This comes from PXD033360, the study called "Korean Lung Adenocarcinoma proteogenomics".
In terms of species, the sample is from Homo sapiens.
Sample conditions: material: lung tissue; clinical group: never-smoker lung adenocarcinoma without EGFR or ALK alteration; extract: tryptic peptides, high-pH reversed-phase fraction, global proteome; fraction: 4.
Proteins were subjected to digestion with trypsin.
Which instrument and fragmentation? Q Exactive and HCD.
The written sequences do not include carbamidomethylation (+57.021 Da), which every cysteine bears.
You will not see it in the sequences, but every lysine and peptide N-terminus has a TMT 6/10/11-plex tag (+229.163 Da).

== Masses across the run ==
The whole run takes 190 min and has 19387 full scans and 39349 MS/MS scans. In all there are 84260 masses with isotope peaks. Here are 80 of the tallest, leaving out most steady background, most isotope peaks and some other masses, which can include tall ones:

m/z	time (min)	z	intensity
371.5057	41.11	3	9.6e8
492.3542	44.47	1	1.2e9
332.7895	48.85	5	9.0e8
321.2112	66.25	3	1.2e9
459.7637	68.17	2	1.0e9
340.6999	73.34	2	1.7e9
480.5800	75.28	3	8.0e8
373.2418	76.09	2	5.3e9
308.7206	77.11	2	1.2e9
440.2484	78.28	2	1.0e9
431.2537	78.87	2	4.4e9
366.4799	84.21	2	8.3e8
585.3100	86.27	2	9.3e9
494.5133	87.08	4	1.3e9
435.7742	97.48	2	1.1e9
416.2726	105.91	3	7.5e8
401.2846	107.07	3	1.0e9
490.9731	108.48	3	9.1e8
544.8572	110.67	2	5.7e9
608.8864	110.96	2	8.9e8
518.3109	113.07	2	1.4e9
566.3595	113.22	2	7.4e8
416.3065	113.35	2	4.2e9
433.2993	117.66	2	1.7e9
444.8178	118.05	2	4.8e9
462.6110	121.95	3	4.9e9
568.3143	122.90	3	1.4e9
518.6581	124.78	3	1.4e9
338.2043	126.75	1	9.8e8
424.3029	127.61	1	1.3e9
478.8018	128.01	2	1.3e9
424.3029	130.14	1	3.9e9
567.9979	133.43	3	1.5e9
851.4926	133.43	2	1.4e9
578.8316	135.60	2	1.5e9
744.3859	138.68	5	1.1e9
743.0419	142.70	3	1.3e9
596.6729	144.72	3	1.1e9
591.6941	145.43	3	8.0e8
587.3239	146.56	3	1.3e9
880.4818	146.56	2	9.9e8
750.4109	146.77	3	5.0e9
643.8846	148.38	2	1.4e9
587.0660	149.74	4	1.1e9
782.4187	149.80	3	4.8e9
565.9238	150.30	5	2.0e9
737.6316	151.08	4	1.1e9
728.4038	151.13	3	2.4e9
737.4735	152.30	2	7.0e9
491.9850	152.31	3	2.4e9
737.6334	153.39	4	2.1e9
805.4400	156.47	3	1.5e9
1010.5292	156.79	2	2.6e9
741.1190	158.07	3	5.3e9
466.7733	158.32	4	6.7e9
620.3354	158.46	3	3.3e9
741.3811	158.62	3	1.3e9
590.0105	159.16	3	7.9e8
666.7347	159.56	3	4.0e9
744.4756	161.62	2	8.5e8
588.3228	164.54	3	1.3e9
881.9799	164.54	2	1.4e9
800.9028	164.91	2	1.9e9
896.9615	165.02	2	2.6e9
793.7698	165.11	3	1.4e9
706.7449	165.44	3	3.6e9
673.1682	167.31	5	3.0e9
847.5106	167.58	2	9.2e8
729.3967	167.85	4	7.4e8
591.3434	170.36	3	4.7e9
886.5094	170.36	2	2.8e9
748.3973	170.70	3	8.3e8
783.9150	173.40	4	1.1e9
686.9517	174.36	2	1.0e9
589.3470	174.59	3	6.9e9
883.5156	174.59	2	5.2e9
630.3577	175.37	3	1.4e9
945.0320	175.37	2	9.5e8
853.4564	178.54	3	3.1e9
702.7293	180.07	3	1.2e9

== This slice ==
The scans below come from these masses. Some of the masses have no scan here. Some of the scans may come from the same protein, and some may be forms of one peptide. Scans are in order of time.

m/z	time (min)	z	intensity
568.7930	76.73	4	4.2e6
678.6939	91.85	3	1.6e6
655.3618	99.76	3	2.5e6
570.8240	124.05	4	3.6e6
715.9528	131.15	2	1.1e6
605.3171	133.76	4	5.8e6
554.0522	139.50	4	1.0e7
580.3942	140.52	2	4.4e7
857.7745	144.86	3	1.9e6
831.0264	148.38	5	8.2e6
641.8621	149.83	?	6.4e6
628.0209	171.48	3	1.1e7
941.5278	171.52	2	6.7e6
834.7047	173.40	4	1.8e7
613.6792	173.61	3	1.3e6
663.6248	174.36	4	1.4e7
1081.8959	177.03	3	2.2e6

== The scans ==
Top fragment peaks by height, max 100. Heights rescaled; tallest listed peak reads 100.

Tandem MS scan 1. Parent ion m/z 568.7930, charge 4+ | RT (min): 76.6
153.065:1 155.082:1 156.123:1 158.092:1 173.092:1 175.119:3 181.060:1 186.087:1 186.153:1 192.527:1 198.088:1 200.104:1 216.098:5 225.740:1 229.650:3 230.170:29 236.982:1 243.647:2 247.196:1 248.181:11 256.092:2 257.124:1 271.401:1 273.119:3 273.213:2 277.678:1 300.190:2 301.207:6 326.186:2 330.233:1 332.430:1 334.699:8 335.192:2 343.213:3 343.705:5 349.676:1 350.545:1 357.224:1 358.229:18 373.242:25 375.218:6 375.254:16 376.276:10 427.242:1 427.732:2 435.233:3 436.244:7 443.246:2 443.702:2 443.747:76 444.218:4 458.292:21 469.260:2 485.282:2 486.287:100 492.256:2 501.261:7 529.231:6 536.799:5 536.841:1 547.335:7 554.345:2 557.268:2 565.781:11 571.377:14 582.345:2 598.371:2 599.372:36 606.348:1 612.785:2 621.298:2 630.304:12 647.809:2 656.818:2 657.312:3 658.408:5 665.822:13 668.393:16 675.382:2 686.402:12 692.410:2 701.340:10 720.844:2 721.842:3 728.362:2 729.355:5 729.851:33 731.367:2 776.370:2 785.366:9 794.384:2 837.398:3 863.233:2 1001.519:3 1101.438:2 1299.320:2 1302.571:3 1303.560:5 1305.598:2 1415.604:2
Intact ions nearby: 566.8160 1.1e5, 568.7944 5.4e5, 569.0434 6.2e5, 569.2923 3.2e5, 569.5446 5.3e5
Fragment matches: 158.092 = internal-GQ-CO, 186.087 = internal-GQ, 198.088 = internal-SQ-H2O, 200.104 = internal-GAA, 216.098 = internal-SQ, 230.170 = cleaved tag, 257.124 = internal-QGA, 273.119 = internal-SQG, 273.213 = a1, 301.207 = b1, 330.233 = a2, 358.229 = b2, 375.218 = y4++, 376.276 = y1, 435.233 = y5-NH3++, 443.747 = y5++, 444.218 = y9+++, 458.292 = a3, 469.260 = b3-NH3, 486.287 = b3, 492.256 = y6-H2O++, 501.261 = y6++, 557.268 = y7-NH3++, 565.781 = y7++, 571.377 = a4, 582.345 = b4-NH3, 599.372 = b4, 621.298 = y8-H2O++, 630.304 = y8++, 656.818 = y9-H2O++, 657.312 = y9-NH3++, 658.408 = a5, 665.822 = y9++, 668.393 = b5-H2O, 675.382 = y3-NH3, 686.402 = b5, 692.410 = y3, 701.340 = y10++, 720.844 = y11-H2O++, 729.851 = y11++, 785.366 = y12-NH3++, 837.398 = y13++, 1001.519 = y6
Proposed peptide: AGQLSQGAAEEDHGCRK (99%)

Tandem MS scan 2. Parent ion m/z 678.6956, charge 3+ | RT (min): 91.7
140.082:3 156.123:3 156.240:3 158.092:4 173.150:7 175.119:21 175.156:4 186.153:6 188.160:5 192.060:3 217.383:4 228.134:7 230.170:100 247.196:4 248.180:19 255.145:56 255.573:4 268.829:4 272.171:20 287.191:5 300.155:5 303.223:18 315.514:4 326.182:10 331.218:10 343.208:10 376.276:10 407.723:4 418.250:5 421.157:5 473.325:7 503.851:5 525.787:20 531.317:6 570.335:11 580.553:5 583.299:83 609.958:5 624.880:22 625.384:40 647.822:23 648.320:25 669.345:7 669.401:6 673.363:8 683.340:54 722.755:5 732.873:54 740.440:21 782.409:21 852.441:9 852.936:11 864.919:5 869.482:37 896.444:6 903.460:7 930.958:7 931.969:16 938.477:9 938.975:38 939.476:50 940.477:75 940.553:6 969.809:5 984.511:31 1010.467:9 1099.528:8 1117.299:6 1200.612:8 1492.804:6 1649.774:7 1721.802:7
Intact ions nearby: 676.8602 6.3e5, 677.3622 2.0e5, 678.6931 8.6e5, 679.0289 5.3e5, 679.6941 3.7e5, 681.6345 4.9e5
Fragment matches: 158.092 = y1-NH3, 175.119 = y1, 228.134 = internal-VQ, 230.170 = cleaved tag, 255.145 = y2-NH3, 272.171 = y2, 300.155 = internal-EAV, 303.223 = a1, 326.182 = y3-NH3, 331.218 = b1, 343.208 = y3, 418.250 = b2, 525.787 = b5++, 570.335 = y5, 583.299 = b6++, 647.822 = b7++, 648.320 = b7++ iso1, 669.401 = y6, 683.340 = b8++, 732.873 = b9++, 740.440 = y7, 782.409 = b10++, 852.441 = y13++, 852.936 = y13++ iso1, 869.482 = y8, 984.511 = y9, 1099.528 = y10
Proposed peptide: TSCKDDEAVVQAPR (99%)

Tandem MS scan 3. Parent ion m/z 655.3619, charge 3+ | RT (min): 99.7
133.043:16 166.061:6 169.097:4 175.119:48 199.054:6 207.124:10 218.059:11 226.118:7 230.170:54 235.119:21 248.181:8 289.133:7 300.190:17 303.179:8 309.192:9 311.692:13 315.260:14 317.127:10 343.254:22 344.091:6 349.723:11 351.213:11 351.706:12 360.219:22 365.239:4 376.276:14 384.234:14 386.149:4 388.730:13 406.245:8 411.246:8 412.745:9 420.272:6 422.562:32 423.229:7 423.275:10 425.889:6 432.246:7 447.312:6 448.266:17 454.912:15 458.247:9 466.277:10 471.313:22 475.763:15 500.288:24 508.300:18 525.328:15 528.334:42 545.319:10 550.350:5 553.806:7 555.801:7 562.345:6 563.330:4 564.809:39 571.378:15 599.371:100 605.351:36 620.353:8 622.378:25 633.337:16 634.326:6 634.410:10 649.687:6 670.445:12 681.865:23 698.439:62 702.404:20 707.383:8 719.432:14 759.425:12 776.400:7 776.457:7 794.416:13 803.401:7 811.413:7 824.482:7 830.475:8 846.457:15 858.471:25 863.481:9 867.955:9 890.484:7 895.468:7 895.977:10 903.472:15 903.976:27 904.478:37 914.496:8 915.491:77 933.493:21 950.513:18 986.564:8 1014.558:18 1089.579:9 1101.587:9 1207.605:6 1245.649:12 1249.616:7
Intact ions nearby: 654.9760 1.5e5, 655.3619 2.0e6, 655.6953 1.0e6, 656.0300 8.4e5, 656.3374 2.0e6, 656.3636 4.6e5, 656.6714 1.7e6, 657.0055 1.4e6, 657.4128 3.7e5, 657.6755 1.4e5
Fragment matches: 133.043 = immonium C(cam), 175.119 = y1, 218.059 = internal-CG, 230.170 = cleaved tag, 303.179 = y5-NH3++, 311.692 = y5++, 315.260 = a1, 317.127 = internal-VCG, 343.254 = b1, 351.213 = internal-PPR, 351.706 = y6-NH3++, 360.219 = y6++, 388.730 = y7++, 411.246 = y3-NH3, 432.246 = y8++, 448.266 = internal-PPPR, 471.313 = b2, 475.763 = y9++, 508.300 = y4-NH3, 525.328 = y4, 528.334 = b3, 545.319 = internal-PPPPR, 553.806 = y11++, 571.378 = a4, 599.371 = b4, 605.351 = y5-NH3, 622.378 = y5, 649.687 = precursor-NH3+++, 670.445 = a5, 698.439 = b5, 702.404 = y6-NH3, 719.432 = y6, 759.425 = y7-NH3, 776.457 = y7, 811.413 = y16++, 830.475 = a6, 846.457 = y8-NH3, 858.471 = b6, 863.481 = y8, 915.491 = b7, 933.493 = y9-NH3, 950.513 = y9, 986.564 = a8, 1014.558 = b8, 1089.579 = y11-NH3, 1101.587 = b9, 1245.649 = b11, 1249.616 = y12-NH3
Proposed peptide: LQGAVCGVSSGPPPPRR (99%)

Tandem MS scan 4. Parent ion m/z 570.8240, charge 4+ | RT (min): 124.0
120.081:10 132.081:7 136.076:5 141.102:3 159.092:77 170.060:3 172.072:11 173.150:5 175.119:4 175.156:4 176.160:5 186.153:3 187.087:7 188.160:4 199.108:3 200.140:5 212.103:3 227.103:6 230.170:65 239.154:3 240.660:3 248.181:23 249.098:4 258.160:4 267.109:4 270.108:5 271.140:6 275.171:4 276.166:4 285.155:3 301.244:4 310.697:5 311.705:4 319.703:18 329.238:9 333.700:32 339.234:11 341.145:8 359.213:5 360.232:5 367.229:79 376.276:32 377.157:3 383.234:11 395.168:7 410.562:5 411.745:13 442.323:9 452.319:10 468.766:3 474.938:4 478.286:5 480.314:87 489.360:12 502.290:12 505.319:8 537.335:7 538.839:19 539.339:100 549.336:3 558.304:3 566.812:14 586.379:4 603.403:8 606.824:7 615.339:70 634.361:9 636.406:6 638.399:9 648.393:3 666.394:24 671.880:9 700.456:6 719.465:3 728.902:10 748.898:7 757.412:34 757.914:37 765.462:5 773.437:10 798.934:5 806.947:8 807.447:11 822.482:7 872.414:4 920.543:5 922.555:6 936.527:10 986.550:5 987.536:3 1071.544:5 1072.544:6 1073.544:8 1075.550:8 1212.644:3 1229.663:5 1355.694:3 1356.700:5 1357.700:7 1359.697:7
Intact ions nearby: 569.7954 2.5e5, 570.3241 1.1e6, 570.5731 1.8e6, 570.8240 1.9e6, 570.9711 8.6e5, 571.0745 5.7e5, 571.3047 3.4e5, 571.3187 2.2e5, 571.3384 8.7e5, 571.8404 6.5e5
Fragment matches: none made
Proposed peptide: no reliable match

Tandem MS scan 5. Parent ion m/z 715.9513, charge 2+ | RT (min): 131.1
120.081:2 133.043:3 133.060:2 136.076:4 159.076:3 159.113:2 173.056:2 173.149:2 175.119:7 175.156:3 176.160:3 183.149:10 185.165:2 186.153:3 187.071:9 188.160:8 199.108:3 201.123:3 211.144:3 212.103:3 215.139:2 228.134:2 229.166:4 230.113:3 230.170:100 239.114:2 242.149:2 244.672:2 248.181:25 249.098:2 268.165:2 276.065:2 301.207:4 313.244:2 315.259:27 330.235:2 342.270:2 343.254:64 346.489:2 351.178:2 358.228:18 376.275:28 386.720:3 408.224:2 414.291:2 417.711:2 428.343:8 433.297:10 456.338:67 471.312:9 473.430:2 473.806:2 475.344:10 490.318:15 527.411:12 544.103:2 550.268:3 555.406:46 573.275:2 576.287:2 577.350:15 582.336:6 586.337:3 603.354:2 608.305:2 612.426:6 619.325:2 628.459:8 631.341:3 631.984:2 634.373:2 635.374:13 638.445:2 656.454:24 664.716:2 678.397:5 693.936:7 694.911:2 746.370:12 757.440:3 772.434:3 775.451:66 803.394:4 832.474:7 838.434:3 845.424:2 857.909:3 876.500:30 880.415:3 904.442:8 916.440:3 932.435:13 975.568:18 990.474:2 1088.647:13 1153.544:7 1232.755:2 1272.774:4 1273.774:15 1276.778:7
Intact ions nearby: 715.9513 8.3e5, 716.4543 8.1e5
Fragment matches: 199.108 = internal-TP, 201.123 = internal-VT, 230.170 = cleaved tag, 315.259 = a1, 343.254 = b1, 376.275 = y1, 428.343 = a2, 433.297 = y2, 456.338 = b2, 490.318 = y3, 527.411 = a3, 555.406 = b3, 577.350 = y4, 628.459 = a4, 638.445 = b4-H2O, 656.454 = b4, 678.397 = y5, 757.440 = y6-H2O, 775.451 = y6, 876.500 = y7, 975.568 = y8, 1088.647 = y9
Proposed peptide: LLVTPTSGGK (99%)

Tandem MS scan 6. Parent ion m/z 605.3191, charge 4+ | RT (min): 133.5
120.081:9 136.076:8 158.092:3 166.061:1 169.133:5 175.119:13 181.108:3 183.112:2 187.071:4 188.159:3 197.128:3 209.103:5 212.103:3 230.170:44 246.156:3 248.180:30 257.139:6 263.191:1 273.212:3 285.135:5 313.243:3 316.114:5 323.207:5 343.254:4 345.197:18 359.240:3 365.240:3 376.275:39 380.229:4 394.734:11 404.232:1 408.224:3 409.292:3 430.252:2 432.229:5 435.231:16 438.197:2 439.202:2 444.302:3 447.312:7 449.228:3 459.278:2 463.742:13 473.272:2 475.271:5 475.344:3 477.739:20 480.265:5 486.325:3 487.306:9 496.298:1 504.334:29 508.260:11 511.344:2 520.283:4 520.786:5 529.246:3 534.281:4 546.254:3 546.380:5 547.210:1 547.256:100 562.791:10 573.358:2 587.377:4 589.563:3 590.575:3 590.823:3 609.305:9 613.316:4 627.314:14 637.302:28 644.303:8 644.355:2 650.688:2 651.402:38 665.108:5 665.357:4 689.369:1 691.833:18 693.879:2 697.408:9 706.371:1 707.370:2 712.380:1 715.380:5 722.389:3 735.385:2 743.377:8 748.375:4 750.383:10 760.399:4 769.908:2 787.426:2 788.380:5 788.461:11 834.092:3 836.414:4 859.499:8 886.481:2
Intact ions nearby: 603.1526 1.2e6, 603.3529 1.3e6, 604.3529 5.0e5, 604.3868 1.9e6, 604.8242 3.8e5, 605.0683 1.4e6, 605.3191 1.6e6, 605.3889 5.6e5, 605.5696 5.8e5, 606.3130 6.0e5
Fragment matches: 120.081 = immonium F, 230.170 = cleaved tag, 316.114 = internal-GEE, 345.197 = b1, 376.275 = y1, 394.734 = y4++, 404.232 = a2, 430.252 = y5++, 432.229 = b2, 486.325 = y2-H2O, 487.306 = y2-NH3, 504.334 = y2, 529.246 = b3-H2O, 547.256 = b3, 644.303 = b4, 651.402 = y3, 715.380 = a5, 743.377 = b5, 788.461 = y4, 859.499 = y5
Proposed peptide: DSDPVM(+15.99)AGIGEEIAHFQK (90%)

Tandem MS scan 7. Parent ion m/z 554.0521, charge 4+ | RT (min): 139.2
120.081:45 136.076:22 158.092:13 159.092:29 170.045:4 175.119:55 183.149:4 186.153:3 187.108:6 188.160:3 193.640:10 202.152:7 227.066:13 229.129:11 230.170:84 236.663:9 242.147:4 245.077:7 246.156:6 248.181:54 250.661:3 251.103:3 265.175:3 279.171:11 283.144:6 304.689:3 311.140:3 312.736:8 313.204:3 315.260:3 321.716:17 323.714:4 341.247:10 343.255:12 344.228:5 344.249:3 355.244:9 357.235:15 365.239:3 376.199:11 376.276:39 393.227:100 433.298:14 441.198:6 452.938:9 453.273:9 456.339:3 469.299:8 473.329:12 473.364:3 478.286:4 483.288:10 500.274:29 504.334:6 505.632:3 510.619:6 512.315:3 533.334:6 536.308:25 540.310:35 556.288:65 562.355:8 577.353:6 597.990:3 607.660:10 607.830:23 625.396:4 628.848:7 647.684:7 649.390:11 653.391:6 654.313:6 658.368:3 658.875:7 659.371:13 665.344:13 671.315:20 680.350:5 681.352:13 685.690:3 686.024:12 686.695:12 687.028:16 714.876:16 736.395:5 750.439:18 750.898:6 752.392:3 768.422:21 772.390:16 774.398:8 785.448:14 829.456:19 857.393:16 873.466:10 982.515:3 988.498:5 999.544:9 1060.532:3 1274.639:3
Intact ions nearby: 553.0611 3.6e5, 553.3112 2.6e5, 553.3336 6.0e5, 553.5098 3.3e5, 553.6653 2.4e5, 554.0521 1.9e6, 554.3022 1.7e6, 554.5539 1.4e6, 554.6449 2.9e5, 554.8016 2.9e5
Fragment matches: 120.081 = immonium F, 136.076 = immonium Y, 158.092 = y1-NH3, 159.092 = immonium W, 175.119 = y1, 193.640 = b1++, 229.129 = y2-NH3, 230.170 = cleaved tag, 242.147 = b2-NH3++, 246.156 = y2, 250.661 = b2++, 279.171 = b3++, 283.144 = internal-YF-CO, 311.140 = internal-YF, 376.199 = y3-NH3, 393.227 = y3, 452.938 = b8+++, 453.273 = b8+++ iso1, 483.288 = b2-NH3, 500.274 = b7++, 540.310 = b3-NH3, 556.288 = y4, 607.660 = b11+++, 607.830 = y7++, 653.391 = b4-NH3, 659.371 = internal-DKW, 665.344 = y8++, 671.315 = y5, 714.876 = y9++, 768.422 = b5-NH3, 772.390 = y10++, 774.398 = internal-DKWD, 785.448 = b5, 829.456 = b10++, 857.393 = y6, 982.515 = b7-NH3, 999.544 = b7
Proposed peptide: RNGIDVDKWDYFAR (99%)

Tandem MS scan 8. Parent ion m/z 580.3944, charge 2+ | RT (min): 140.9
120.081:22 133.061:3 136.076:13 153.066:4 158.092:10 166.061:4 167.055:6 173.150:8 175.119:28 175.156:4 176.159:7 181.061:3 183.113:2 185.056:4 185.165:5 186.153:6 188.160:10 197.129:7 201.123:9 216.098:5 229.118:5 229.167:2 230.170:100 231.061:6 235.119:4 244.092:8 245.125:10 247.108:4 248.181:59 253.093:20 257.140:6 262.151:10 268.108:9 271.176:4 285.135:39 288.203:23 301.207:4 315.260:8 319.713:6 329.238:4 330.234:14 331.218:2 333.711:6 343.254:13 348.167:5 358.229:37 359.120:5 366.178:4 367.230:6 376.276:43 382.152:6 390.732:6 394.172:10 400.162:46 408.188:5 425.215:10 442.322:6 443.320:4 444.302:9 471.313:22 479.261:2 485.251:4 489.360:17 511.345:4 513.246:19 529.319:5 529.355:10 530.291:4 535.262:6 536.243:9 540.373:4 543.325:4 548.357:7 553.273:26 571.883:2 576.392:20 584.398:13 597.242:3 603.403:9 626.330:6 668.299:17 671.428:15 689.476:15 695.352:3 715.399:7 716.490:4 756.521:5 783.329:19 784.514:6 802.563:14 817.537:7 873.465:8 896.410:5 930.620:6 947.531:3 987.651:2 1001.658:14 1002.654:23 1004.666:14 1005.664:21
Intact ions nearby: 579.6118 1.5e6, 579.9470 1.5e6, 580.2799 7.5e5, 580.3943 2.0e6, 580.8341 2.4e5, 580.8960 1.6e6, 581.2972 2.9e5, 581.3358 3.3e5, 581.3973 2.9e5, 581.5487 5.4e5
Fragment matches: 230.170 = cleaved tag, 315.260 = a1, 343.254 = b1, 376.276 = y1, 443.320 = a3, 471.313 = b3, 489.360 = y2, 571.883 = precursor-NH3++, 576.392 = y3, 584.398 = b4, 671.428 = b5, 689.476 = y4, 756.521 = a6, 784.514 = b6, 817.537 = y6
Proposed peptide: LAGLSLK (80%)

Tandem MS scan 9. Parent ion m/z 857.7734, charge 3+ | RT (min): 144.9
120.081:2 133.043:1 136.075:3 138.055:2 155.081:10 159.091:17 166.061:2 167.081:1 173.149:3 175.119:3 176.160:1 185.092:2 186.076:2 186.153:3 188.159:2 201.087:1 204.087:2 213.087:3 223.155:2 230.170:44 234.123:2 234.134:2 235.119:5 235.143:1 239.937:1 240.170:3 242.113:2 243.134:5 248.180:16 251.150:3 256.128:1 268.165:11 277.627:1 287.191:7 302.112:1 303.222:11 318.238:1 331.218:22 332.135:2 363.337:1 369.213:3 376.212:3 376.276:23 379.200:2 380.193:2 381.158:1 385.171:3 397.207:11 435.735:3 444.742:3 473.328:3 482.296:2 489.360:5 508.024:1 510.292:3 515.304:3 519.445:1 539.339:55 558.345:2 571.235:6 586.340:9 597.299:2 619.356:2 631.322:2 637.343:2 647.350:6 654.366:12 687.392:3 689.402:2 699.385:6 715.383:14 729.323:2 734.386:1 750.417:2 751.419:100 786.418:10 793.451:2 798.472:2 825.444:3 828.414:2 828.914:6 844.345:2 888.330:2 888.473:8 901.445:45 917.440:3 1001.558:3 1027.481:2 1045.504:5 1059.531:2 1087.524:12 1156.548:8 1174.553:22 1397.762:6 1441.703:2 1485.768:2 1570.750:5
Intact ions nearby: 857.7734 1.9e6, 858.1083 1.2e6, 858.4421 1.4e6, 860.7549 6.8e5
Fragment matches: 136.075 = immonium Y, 155.081 = internal-PG, 159.091 = immonium W, 167.081 = internal-PS-H2O, 185.092 = internal-PS, 201.087 = internal-AE, 213.087 = internal-PD, 223.155 = internal-LH-CO, 230.170 = cleaved tag, 235.119 = internal-HP, 242.113 = internal-SPG, 243.134 = internal-LE, 251.150 = internal-LH, 256.128 = internal-PSA, 268.165 = internal-PGL, 302.112 = internal-DW, 303.222 = a1, 331.218 = b1, 376.212 = y4++, 376.276 = y1, 380.193 = internal-ELH, 385.171 = internal-PSAE, 397.207 = internal-PGLE, 435.735 = y5-H2O++, 444.742 = y5++, 510.292 = internal-PGLEL, 515.304 = b3, 539.339 = y2, 558.345 = a4, 571.235 = internal-PSAEAD, 586.340 = b4, 637.343 = y3-NH3, 647.350 = internal-PGLELH, 654.366 = y3, 699.385 = y10++, 715.383 = b5, 734.386 = y4-NH3, 751.419 = y4, 786.418 = b6, 888.473 = y5, 901.445 = b7, 1001.558 = y6, 1059.531 = a8, 1087.524 = b8, 1156.548 = b9-H2O, 1174.553 = b9, 1397.762 = y10, 1441.703 = b12, 1570.750 = b13
Proposed peptide: TPSAEADWSPGLELHPDYK (99%)

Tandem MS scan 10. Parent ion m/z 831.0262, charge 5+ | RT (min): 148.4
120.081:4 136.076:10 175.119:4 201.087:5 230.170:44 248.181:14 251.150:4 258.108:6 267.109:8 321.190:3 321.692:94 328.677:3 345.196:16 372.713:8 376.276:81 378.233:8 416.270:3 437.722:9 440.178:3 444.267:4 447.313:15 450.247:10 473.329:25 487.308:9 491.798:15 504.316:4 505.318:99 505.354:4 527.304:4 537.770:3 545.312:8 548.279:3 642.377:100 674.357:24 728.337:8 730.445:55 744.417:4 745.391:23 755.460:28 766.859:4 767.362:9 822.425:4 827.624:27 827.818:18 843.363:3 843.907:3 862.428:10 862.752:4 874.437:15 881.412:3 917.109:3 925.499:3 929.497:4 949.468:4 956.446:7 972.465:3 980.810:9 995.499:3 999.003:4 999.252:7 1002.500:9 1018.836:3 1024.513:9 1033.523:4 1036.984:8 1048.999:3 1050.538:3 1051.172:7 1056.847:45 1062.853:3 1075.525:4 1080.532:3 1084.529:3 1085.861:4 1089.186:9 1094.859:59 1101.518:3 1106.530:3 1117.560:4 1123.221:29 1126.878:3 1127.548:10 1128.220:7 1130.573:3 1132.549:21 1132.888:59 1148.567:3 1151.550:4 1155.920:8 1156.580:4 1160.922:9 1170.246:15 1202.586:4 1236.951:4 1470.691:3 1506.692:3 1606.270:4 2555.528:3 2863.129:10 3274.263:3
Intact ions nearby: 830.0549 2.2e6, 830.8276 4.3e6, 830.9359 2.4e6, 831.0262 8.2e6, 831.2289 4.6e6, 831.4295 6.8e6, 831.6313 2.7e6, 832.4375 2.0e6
Fragment matches: 201.087 = internal-EA, 230.170 = cleaved tag, 251.150 = internal-LH, 258.108 = internal-EQ, 267.109 = internal-HE, 321.692 = y3++, 345.196 = b1, 376.276 = y1, 378.233 = y4++, 416.270 = a2, 444.267 = b2, 487.308 = y2-H2O, 491.798 = y6++, 505.318 = y2, 527.304 = b3-H2O, 545.312 = b3, 642.377 = y3, 674.357 = b4, 745.391 = b5, 755.460 = y4, 843.907 = b13++, 874.437 = b6, 972.465 = b15++, 980.810 = b23+++, 1002.500 = b7, 1036.984 = b16++, 1056.847 = b25+++, 1094.859 = b26+++, 1132.549 = b27+++, 1132.888 = b27+++ iso1, 1170.246 = b28+++, 1202.586 = b9
Proposed peptide: DVTEAEQAEEQARQEEQVVRQQELDNLLHEK via the M+1 peak (95%)

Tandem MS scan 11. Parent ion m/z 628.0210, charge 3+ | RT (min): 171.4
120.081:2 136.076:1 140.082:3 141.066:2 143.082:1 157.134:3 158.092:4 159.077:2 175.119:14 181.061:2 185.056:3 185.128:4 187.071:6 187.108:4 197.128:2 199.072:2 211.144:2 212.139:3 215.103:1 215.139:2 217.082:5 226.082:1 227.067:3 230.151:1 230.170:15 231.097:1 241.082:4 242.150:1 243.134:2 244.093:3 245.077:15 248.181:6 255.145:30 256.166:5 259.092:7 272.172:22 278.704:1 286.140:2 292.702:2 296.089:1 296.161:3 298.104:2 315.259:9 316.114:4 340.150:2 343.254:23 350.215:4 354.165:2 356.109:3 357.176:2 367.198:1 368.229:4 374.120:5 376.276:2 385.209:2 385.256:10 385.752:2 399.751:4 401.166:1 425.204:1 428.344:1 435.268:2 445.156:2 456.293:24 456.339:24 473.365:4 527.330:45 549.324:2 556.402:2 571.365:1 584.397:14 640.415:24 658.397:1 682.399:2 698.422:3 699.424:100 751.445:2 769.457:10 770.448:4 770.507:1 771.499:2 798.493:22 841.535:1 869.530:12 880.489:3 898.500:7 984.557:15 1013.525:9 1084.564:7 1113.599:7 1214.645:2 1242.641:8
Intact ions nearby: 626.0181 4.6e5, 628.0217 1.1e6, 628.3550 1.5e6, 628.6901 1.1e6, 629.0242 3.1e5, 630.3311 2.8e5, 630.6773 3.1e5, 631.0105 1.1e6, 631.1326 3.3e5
Fragment matches: 143.082 = internal-AA, 157.134 = internal-IA-CO, 158.092 = y1-NH3, 159.077 = internal-AD-CO, 175.119 = y1, 185.128 = internal-IA, 187.071 = internal-AD, 187.108 = internal-DV-CO, 211.144 = internal-LP, 215.103 = internal-DV, 215.139 = internal-EI-CO, 217.082 = internal-DE-CO, 227.067 = internal-DE-H2O, 230.170 = cleaved tag, 231.097 = internal-EE-CO, 241.082 = internal-EE-H2O, 242.150 = internal-LQ, 243.134 = internal-EI, 244.093 = internal-QD, 245.077 = internal-DE, 255.145 = y2-NH3, 256.166 = internal-IAA, 259.092 = internal-EE, 272.172 = y2, 286.140 = internal-DVA, 298.104 = internal-ADE-H2O, 315.259 = a1, 316.114 = internal-ADE, 343.254 = b1, 356.109 = internal-DEE-H2O, 357.176 = internal-LQD, 368.229 = y3-NH3, 374.120 = internal-DEE, 385.209 = internal-EIAA, 385.256 = y3, 401.166 = internal-DVAD, 428.344 = a2, 445.156 = internal-ADEE, 456.293 = y4, 456.339 = b2, 527.330 = y5, 556.402 = a3, 584.397 = b3, 640.415 = y6, 682.399 = b4-NH3, 699.424 = b4, 751.445 = y7-H2O, 769.457 = y7, 798.493 = b5, 841.535 = a6, 869.530 = b6, 880.489 = y8-H2O, 898.500 = y8, 984.557 = b7, 1013.525 = y9, 1084.564 = y10, 1113.599 = b8, 1214.645 = a9, 1242.641 = b9
Proposed peptide: ILQDVADEEIAALPR (99%)

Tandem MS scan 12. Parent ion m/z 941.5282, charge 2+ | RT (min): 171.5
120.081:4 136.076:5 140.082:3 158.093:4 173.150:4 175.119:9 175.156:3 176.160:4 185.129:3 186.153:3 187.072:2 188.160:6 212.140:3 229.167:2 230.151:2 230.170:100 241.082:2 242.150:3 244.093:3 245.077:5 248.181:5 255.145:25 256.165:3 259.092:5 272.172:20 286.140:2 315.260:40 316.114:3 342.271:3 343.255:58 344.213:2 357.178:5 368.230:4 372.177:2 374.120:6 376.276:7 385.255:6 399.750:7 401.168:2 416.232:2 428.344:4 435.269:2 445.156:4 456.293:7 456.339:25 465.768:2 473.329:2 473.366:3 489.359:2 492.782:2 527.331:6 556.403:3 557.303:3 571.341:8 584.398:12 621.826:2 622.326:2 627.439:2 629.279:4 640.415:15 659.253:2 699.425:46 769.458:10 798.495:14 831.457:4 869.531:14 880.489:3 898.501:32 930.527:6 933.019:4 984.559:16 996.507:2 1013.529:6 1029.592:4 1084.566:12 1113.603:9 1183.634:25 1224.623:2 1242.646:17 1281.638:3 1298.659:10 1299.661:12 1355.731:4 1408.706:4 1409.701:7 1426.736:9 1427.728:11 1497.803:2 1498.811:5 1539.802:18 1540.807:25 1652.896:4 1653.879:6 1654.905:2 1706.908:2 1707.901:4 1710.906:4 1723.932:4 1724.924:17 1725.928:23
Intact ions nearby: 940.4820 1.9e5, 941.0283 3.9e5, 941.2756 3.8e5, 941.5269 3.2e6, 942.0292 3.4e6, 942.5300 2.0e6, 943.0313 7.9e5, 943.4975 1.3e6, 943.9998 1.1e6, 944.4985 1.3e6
Same neutral mass as scan 11, at another charge and at about the same time. Recurring here: scan 11's y3, y4, y5, y6, y7, y8, y9 and y10.
Fragment matches: 158.093 = y1-NH3, 175.119 = y1, 185.129 = internal-IA, 187.072 = internal-AD, 230.170 = cleaved tag, 241.082 = internal-EE-H2O, 242.150 = internal-LQ, 244.093 = internal-QD, 245.077 = internal-DE, 255.145 = y2-NH3, 256.165 = internal-IAA, 259.092 = internal-EE, 272.172 = y2, 286.140 = internal-DVA, 315.260 = a1, 316.114 = internal-ADE, 343.255 = b1, 357.178 = internal-LQD, 368.230 = y3-NH3, 372.177 = internal-EEI, 374.120 = internal-DEE, 385.255 = y3, 401.168 = internal-DVAD, 428.344 = a2, 445.156 = internal-ADEE, 456.293 = y4, 456.339 = b2, 527.331 = y5, 556.403 = a3, 584.398 = b3, 640.415 = y6, 699.425 = b4, 769.458 = y7, 798.495 = b5, 869.531 = b6, 880.489 = y8-H2O, 898.501 = y8, 933.019 = precursor-NH3++, 984.559 = b7, 996.507 = y9-NH3, 1013.529 = y9, 1084.566 = y10, 1113.603 = b8, 1183.634 = y11, 1224.623 = b9-H2O, 1242.646 = b9, 1281.638 = y12-NH3, 1298.659 = y12, 1299.661 = y12 iso1, 1355.731 = b10, 1408.706 = y13-H2O, 1409.701 = y13-NH3, 1497.803 = b12, 1539.802 = y14, 1540.807 = y14 iso1
Proposed peptide: ILQDVADEEIAALPR (99%)

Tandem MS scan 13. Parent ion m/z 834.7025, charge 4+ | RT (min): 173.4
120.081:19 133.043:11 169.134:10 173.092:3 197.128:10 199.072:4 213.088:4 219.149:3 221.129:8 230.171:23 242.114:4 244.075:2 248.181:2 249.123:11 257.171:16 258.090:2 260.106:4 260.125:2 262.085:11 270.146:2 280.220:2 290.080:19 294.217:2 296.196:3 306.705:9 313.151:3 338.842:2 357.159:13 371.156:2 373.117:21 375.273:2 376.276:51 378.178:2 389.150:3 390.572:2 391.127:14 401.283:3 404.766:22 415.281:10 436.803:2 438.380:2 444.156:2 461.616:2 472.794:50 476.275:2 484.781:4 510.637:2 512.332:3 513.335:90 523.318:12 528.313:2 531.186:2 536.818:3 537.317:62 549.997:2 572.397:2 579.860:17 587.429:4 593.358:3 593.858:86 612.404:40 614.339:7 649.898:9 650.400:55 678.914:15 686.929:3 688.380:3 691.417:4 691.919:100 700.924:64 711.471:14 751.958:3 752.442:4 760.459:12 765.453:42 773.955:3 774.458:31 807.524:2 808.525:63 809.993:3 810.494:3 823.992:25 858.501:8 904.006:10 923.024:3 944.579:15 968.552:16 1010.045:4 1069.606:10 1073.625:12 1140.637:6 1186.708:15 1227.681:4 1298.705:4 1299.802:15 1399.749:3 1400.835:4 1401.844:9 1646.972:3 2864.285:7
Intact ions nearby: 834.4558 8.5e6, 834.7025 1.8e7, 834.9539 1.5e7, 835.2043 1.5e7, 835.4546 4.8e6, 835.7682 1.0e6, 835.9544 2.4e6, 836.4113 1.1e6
Fragment matches: 120.081 = immonium F, 133.043 = immonium C(cam), 169.134 = internal-PV-CO, 173.092 = internal-TA, 197.128 = internal-PV, 221.129 = internal-TF-CO, 230.171 = cleaved tag, 242.114 = internal-TAS-H2O, 244.075 = internal-TC-H2O, 249.123 = internal-TF, 257.171 = y2++, 258.090 = internal-CP, 260.106 = internal-VC, 260.125 = internal-TAS, 262.085 = internal-TC, 290.080 = internal-CE, 294.217 = b1++, 296.196 = internal-PVV, 306.705 = y3++, 357.159 = internal-CPV, 373.117 = internal-CET-H2O, 376.276 = y1, 389.150 = internal-VCE, 391.127 = internal-CET, 404.766 = y5++, 415.281 = b3++, 472.794 = b4++, 484.781 = y6++, 513.335 = y2, 528.313 = b5-H2O++, 537.317 = b5++, 587.429 = b1, 593.858 = b6++, 612.404 = y3, 614.339 = y9++, 650.400 = b7++, 691.919 = b8-H2O++, 700.924 = b8++, 711.471 = y4, 765.453 = b9-H2O++, 774.458 = b9++, 808.525 = y5, 823.992 = b10++, 904.006 = b11++, 944.579 = b4, 968.552 = y6, 1010.045 = b13-H2O++, 1069.606 = y7, 1073.625 = b5, 1140.637 = y8, 1186.708 = b6, 1227.681 = y9, 1298.705 = y10, 1299.802 = b7, 1399.749 = y11, 1400.835 = b8, 1401.844 = b8 iso1, 1646.972 = b10
Proposed peptide: KIEDELITFVCETASATCPVVHK via the M+1 peak (99%)

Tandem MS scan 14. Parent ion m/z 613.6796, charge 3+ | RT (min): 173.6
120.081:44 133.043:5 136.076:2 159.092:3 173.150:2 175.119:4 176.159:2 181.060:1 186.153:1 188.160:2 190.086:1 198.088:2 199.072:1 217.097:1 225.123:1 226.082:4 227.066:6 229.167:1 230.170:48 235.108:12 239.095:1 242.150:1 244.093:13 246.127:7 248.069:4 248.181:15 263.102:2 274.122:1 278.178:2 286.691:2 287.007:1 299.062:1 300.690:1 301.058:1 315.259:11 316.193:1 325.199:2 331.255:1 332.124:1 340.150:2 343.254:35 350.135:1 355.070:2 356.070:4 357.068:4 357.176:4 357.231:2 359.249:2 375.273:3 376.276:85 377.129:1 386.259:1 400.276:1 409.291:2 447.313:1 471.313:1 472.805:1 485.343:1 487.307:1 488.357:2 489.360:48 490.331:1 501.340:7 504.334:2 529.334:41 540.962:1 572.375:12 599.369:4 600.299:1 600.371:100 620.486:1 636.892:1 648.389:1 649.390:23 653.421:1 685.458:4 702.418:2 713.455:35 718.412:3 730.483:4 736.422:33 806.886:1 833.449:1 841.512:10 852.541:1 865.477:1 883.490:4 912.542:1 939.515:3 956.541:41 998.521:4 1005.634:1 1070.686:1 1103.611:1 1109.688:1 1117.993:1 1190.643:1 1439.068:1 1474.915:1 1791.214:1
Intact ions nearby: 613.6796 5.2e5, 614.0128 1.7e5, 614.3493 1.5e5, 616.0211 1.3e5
Fragment matches: 120.081 = immonium F, 133.043 = immonium C(cam), 159.092 = immonium W, 217.097 = internal-FS-H2O, 230.170 = cleaved tag, 235.108 = internal-FS, 242.150 = internal-LQ, 244.093 = internal-QD, 246.127 = internal-CL-CO, 248.069 = internal-SC, 263.102 = internal-DF, 274.122 = internal-CL, 315.259 = a1, 325.199 = y3++, 332.124 = internal-DFS-H2O, 343.254 = b1, 350.135 = internal-DFS, 357.176 = internal-LQD, 359.249 = y1-NH3, 376.276 = y1, 489.360 = y2, 501.340 = a2, 529.334 = b2, 572.375 = a3, 600.371 = b3, 649.390 = y3, 685.458 = a4, 713.455 = b4, 718.412 = y4-H2O, 736.422 = y4, 841.512 = b5, 865.477 = y5-H2O, 883.490 = y5, 939.515 = b6-NH3, 956.541 = b6, 998.521 = y6, 1103.611 = b7, 1190.643 = b8
Proposed peptide: LWALQDFSCLK (99%)

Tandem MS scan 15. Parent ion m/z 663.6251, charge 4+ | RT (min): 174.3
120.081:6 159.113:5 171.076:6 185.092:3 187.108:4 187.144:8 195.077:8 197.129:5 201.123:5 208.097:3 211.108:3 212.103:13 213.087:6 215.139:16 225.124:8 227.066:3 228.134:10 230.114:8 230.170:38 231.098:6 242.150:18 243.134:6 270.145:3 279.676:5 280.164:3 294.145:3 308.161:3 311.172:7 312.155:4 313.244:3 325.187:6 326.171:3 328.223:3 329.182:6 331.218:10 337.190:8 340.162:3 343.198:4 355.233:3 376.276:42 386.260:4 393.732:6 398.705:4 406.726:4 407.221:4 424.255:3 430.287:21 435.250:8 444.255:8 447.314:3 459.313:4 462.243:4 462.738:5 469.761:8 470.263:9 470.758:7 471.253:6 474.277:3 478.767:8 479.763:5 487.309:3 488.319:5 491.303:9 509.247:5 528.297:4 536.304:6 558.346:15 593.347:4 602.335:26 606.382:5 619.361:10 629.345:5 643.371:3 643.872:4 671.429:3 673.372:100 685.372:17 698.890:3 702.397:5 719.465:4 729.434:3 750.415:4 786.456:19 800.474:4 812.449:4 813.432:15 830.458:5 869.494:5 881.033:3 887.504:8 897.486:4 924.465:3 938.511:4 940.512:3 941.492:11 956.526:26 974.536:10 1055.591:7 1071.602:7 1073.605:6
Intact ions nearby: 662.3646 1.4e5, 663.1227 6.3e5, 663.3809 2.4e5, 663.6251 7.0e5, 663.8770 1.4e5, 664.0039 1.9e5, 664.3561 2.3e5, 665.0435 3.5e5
Fragment matches: 230.170 = cleaved tag, 311.172 = internal-VQT-H2O, 325.187 = internal-QTL-H2O, 328.223 = internal-TLL, 329.182 = internal-VQT, 331.218 = b1, 343.198 = internal-QTL, 355.233 = internal-LLQ, 376.276 = y1, 430.287 = b2, 474.277 = y2-NH3, 491.303 = y2, 558.346 = b3, 602.335 = y3-NH3, 619.361 = y3, 673.372 = b4, 702.397 = y4-CH4SO, 786.456 = b5, 830.458 = y5-CH4SO, 869.494 = b6-H2O, 887.504 = b6, 956.526 = b7-H2O, 974.536 = b7, 1055.591 = b8-H2O, 1071.602 = y7-CH4SO, 1073.605 = b8
Proposed peptide: TVQDLTSVVQTLLQQM(+15.99)QDK via the M+2 peak (85%)

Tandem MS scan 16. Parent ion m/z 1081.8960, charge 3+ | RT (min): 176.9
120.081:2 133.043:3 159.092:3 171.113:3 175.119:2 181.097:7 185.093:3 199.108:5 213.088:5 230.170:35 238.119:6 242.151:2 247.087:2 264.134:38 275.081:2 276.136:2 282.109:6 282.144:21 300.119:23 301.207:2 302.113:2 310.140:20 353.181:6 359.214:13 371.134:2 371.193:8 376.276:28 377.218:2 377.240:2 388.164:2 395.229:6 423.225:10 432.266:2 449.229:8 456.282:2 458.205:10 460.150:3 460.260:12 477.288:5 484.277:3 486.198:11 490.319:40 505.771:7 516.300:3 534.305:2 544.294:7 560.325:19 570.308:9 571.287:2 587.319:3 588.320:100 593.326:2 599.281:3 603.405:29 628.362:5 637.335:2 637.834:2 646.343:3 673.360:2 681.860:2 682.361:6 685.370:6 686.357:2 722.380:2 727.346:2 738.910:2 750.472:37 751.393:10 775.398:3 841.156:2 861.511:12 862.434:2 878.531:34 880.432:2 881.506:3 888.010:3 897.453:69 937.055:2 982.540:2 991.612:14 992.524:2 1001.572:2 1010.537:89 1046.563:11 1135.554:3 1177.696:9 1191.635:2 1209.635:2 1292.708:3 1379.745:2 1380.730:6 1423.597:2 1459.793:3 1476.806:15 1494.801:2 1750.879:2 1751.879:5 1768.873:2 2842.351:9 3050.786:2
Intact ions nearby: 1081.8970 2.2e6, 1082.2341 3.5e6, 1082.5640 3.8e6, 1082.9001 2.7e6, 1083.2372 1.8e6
Fragment matches: 120.081 = immonium F, 133.043 = immonium C(cam), 159.092 = immonium W, 171.113 = internal-LG, 181.097 = internal-PT-H2O, 185.093 = internal-PS, 199.108 = internal-PT, 213.088 = internal-PD, 230.170 = cleaved tag, 242.151 = internal-IQ, 275.081 = internal-GGC, 276.136 = internal-QF, 282.109 = internal-PSD-H2O, 300.119 = internal-PSD, 302.113 = internal-DW, 310.140 = internal-PPD, 359.214 = b1, 371.193 = internal-PTTA, 376.276 = y1, 388.164 = internal-LGGC, 423.225 = internal-PPDL, 432.266 = a2, 460.150 = internal-CPSD, 460.260 = b2, 484.277 = internal-PTTAL, 486.198 = internal-PSDW, 490.319 = y2, 560.325 = a3, 570.308 = b3-H2O, 571.287 = b3-NH3, 588.320 = b3, 599.281 = internal-PSDWI, 603.405 = y3, 681.860 = y9-NH3++, 685.370 = b4, 727.346 = internal-PSDWIQ, 738.910 = y10++, 750.472 = y4, 861.511 = y5-NH3, 878.531 = y5, 880.432 = b6-NH3, 897.453 = b6, 982.540 = a7, 991.612 = y6, 992.524 = b7-H2O, 1010.537 = b7, 1177.696 = y7, 1379.745 = y9, 1380.730 = b11, 1459.793 = y10-NH3, 1476.806 = y10, 1750.879 = y13
Proposed peptide: ETQPPDLPTTALGGCPSDWIQFLNK (99%)

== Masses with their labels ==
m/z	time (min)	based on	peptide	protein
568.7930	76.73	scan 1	AGQLSQGAAEEDHGCRK	MRC2
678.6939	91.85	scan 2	TSCKDDEAVVQAPR	NUP214
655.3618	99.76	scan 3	LQGAVCGVSSGPPPPRR	MRC2
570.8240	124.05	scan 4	unknown	-
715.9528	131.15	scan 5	LLVTPTSGGK	COL14A1
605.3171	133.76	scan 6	DSDPVM(+15.99)AGIGEEIAHFQK	NUP214
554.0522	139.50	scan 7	RNGIDVDKWDYFAR	SAMHD1
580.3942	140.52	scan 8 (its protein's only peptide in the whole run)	LAGLSLK (uncertain)	DCTN4 (or a close relative), if the peptide is right (rests on one peptide)
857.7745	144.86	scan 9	TPSAEADWSPGLELHPDYK	SAMHD1
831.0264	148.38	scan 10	DVTEAEQAEEQARQEEQVVRQQELDNLLHEK via the M+1 peak	TBL3
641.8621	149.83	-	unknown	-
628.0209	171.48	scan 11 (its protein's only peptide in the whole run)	ILQDVADEEIAALPR	MRPS14 (rests on one peptide)
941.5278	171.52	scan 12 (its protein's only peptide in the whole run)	ILQDVADEEIAALPR	MRPS14 (rests on one peptide)
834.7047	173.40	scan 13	KIEDELITFVCETASATCPVVHK via the M+1 peak	COL14A1
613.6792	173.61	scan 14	LWALQDFSCLK	TBL3
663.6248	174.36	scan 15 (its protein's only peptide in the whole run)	TVQDLTSVVQTLLQQM(+15.99)QDK via the M+2 peak	HSBP1 (rests on one peptide)
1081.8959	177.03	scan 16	ETQPPDLPTTALGGCPSDWIQFLNK	MRC2

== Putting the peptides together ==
- Scans 1, 3 and 16: 3 peptides of C-type mannose receptor 2 (MRC2, Q9UBG0). These scans cover residues 507-523, 958-982 and 1238-1254 of its 1479 residues.
- Scans 2 and 6: 2 peptides of Nuclear pore complex protein Nup214 (NUP214, P35658). These scans cover residues 698-715 and 1001-1014 of its 2090 residues.
- Scans 5 and 13: 2 peptides of Collagen alpha-1(XIV) chain (COL14A1, Q05707). These scans cover residues 62-71 and 1200-1222 of its 1796 residues.
- Scans 7 and 9: 2 peptides of Deoxynucleoside triphosphate triphosphohydrolase SAMHD1 (SAMHD1, Q9Y3Z3). These scans cover residues 25-43 and 305-318 of its 626 residues.
- Scans 10 and 14: 2 peptides of Transducin beta-like protein 3 (TBL3, Q12788). These scans cover residues 547-557 and 634-664 of its 808 residues.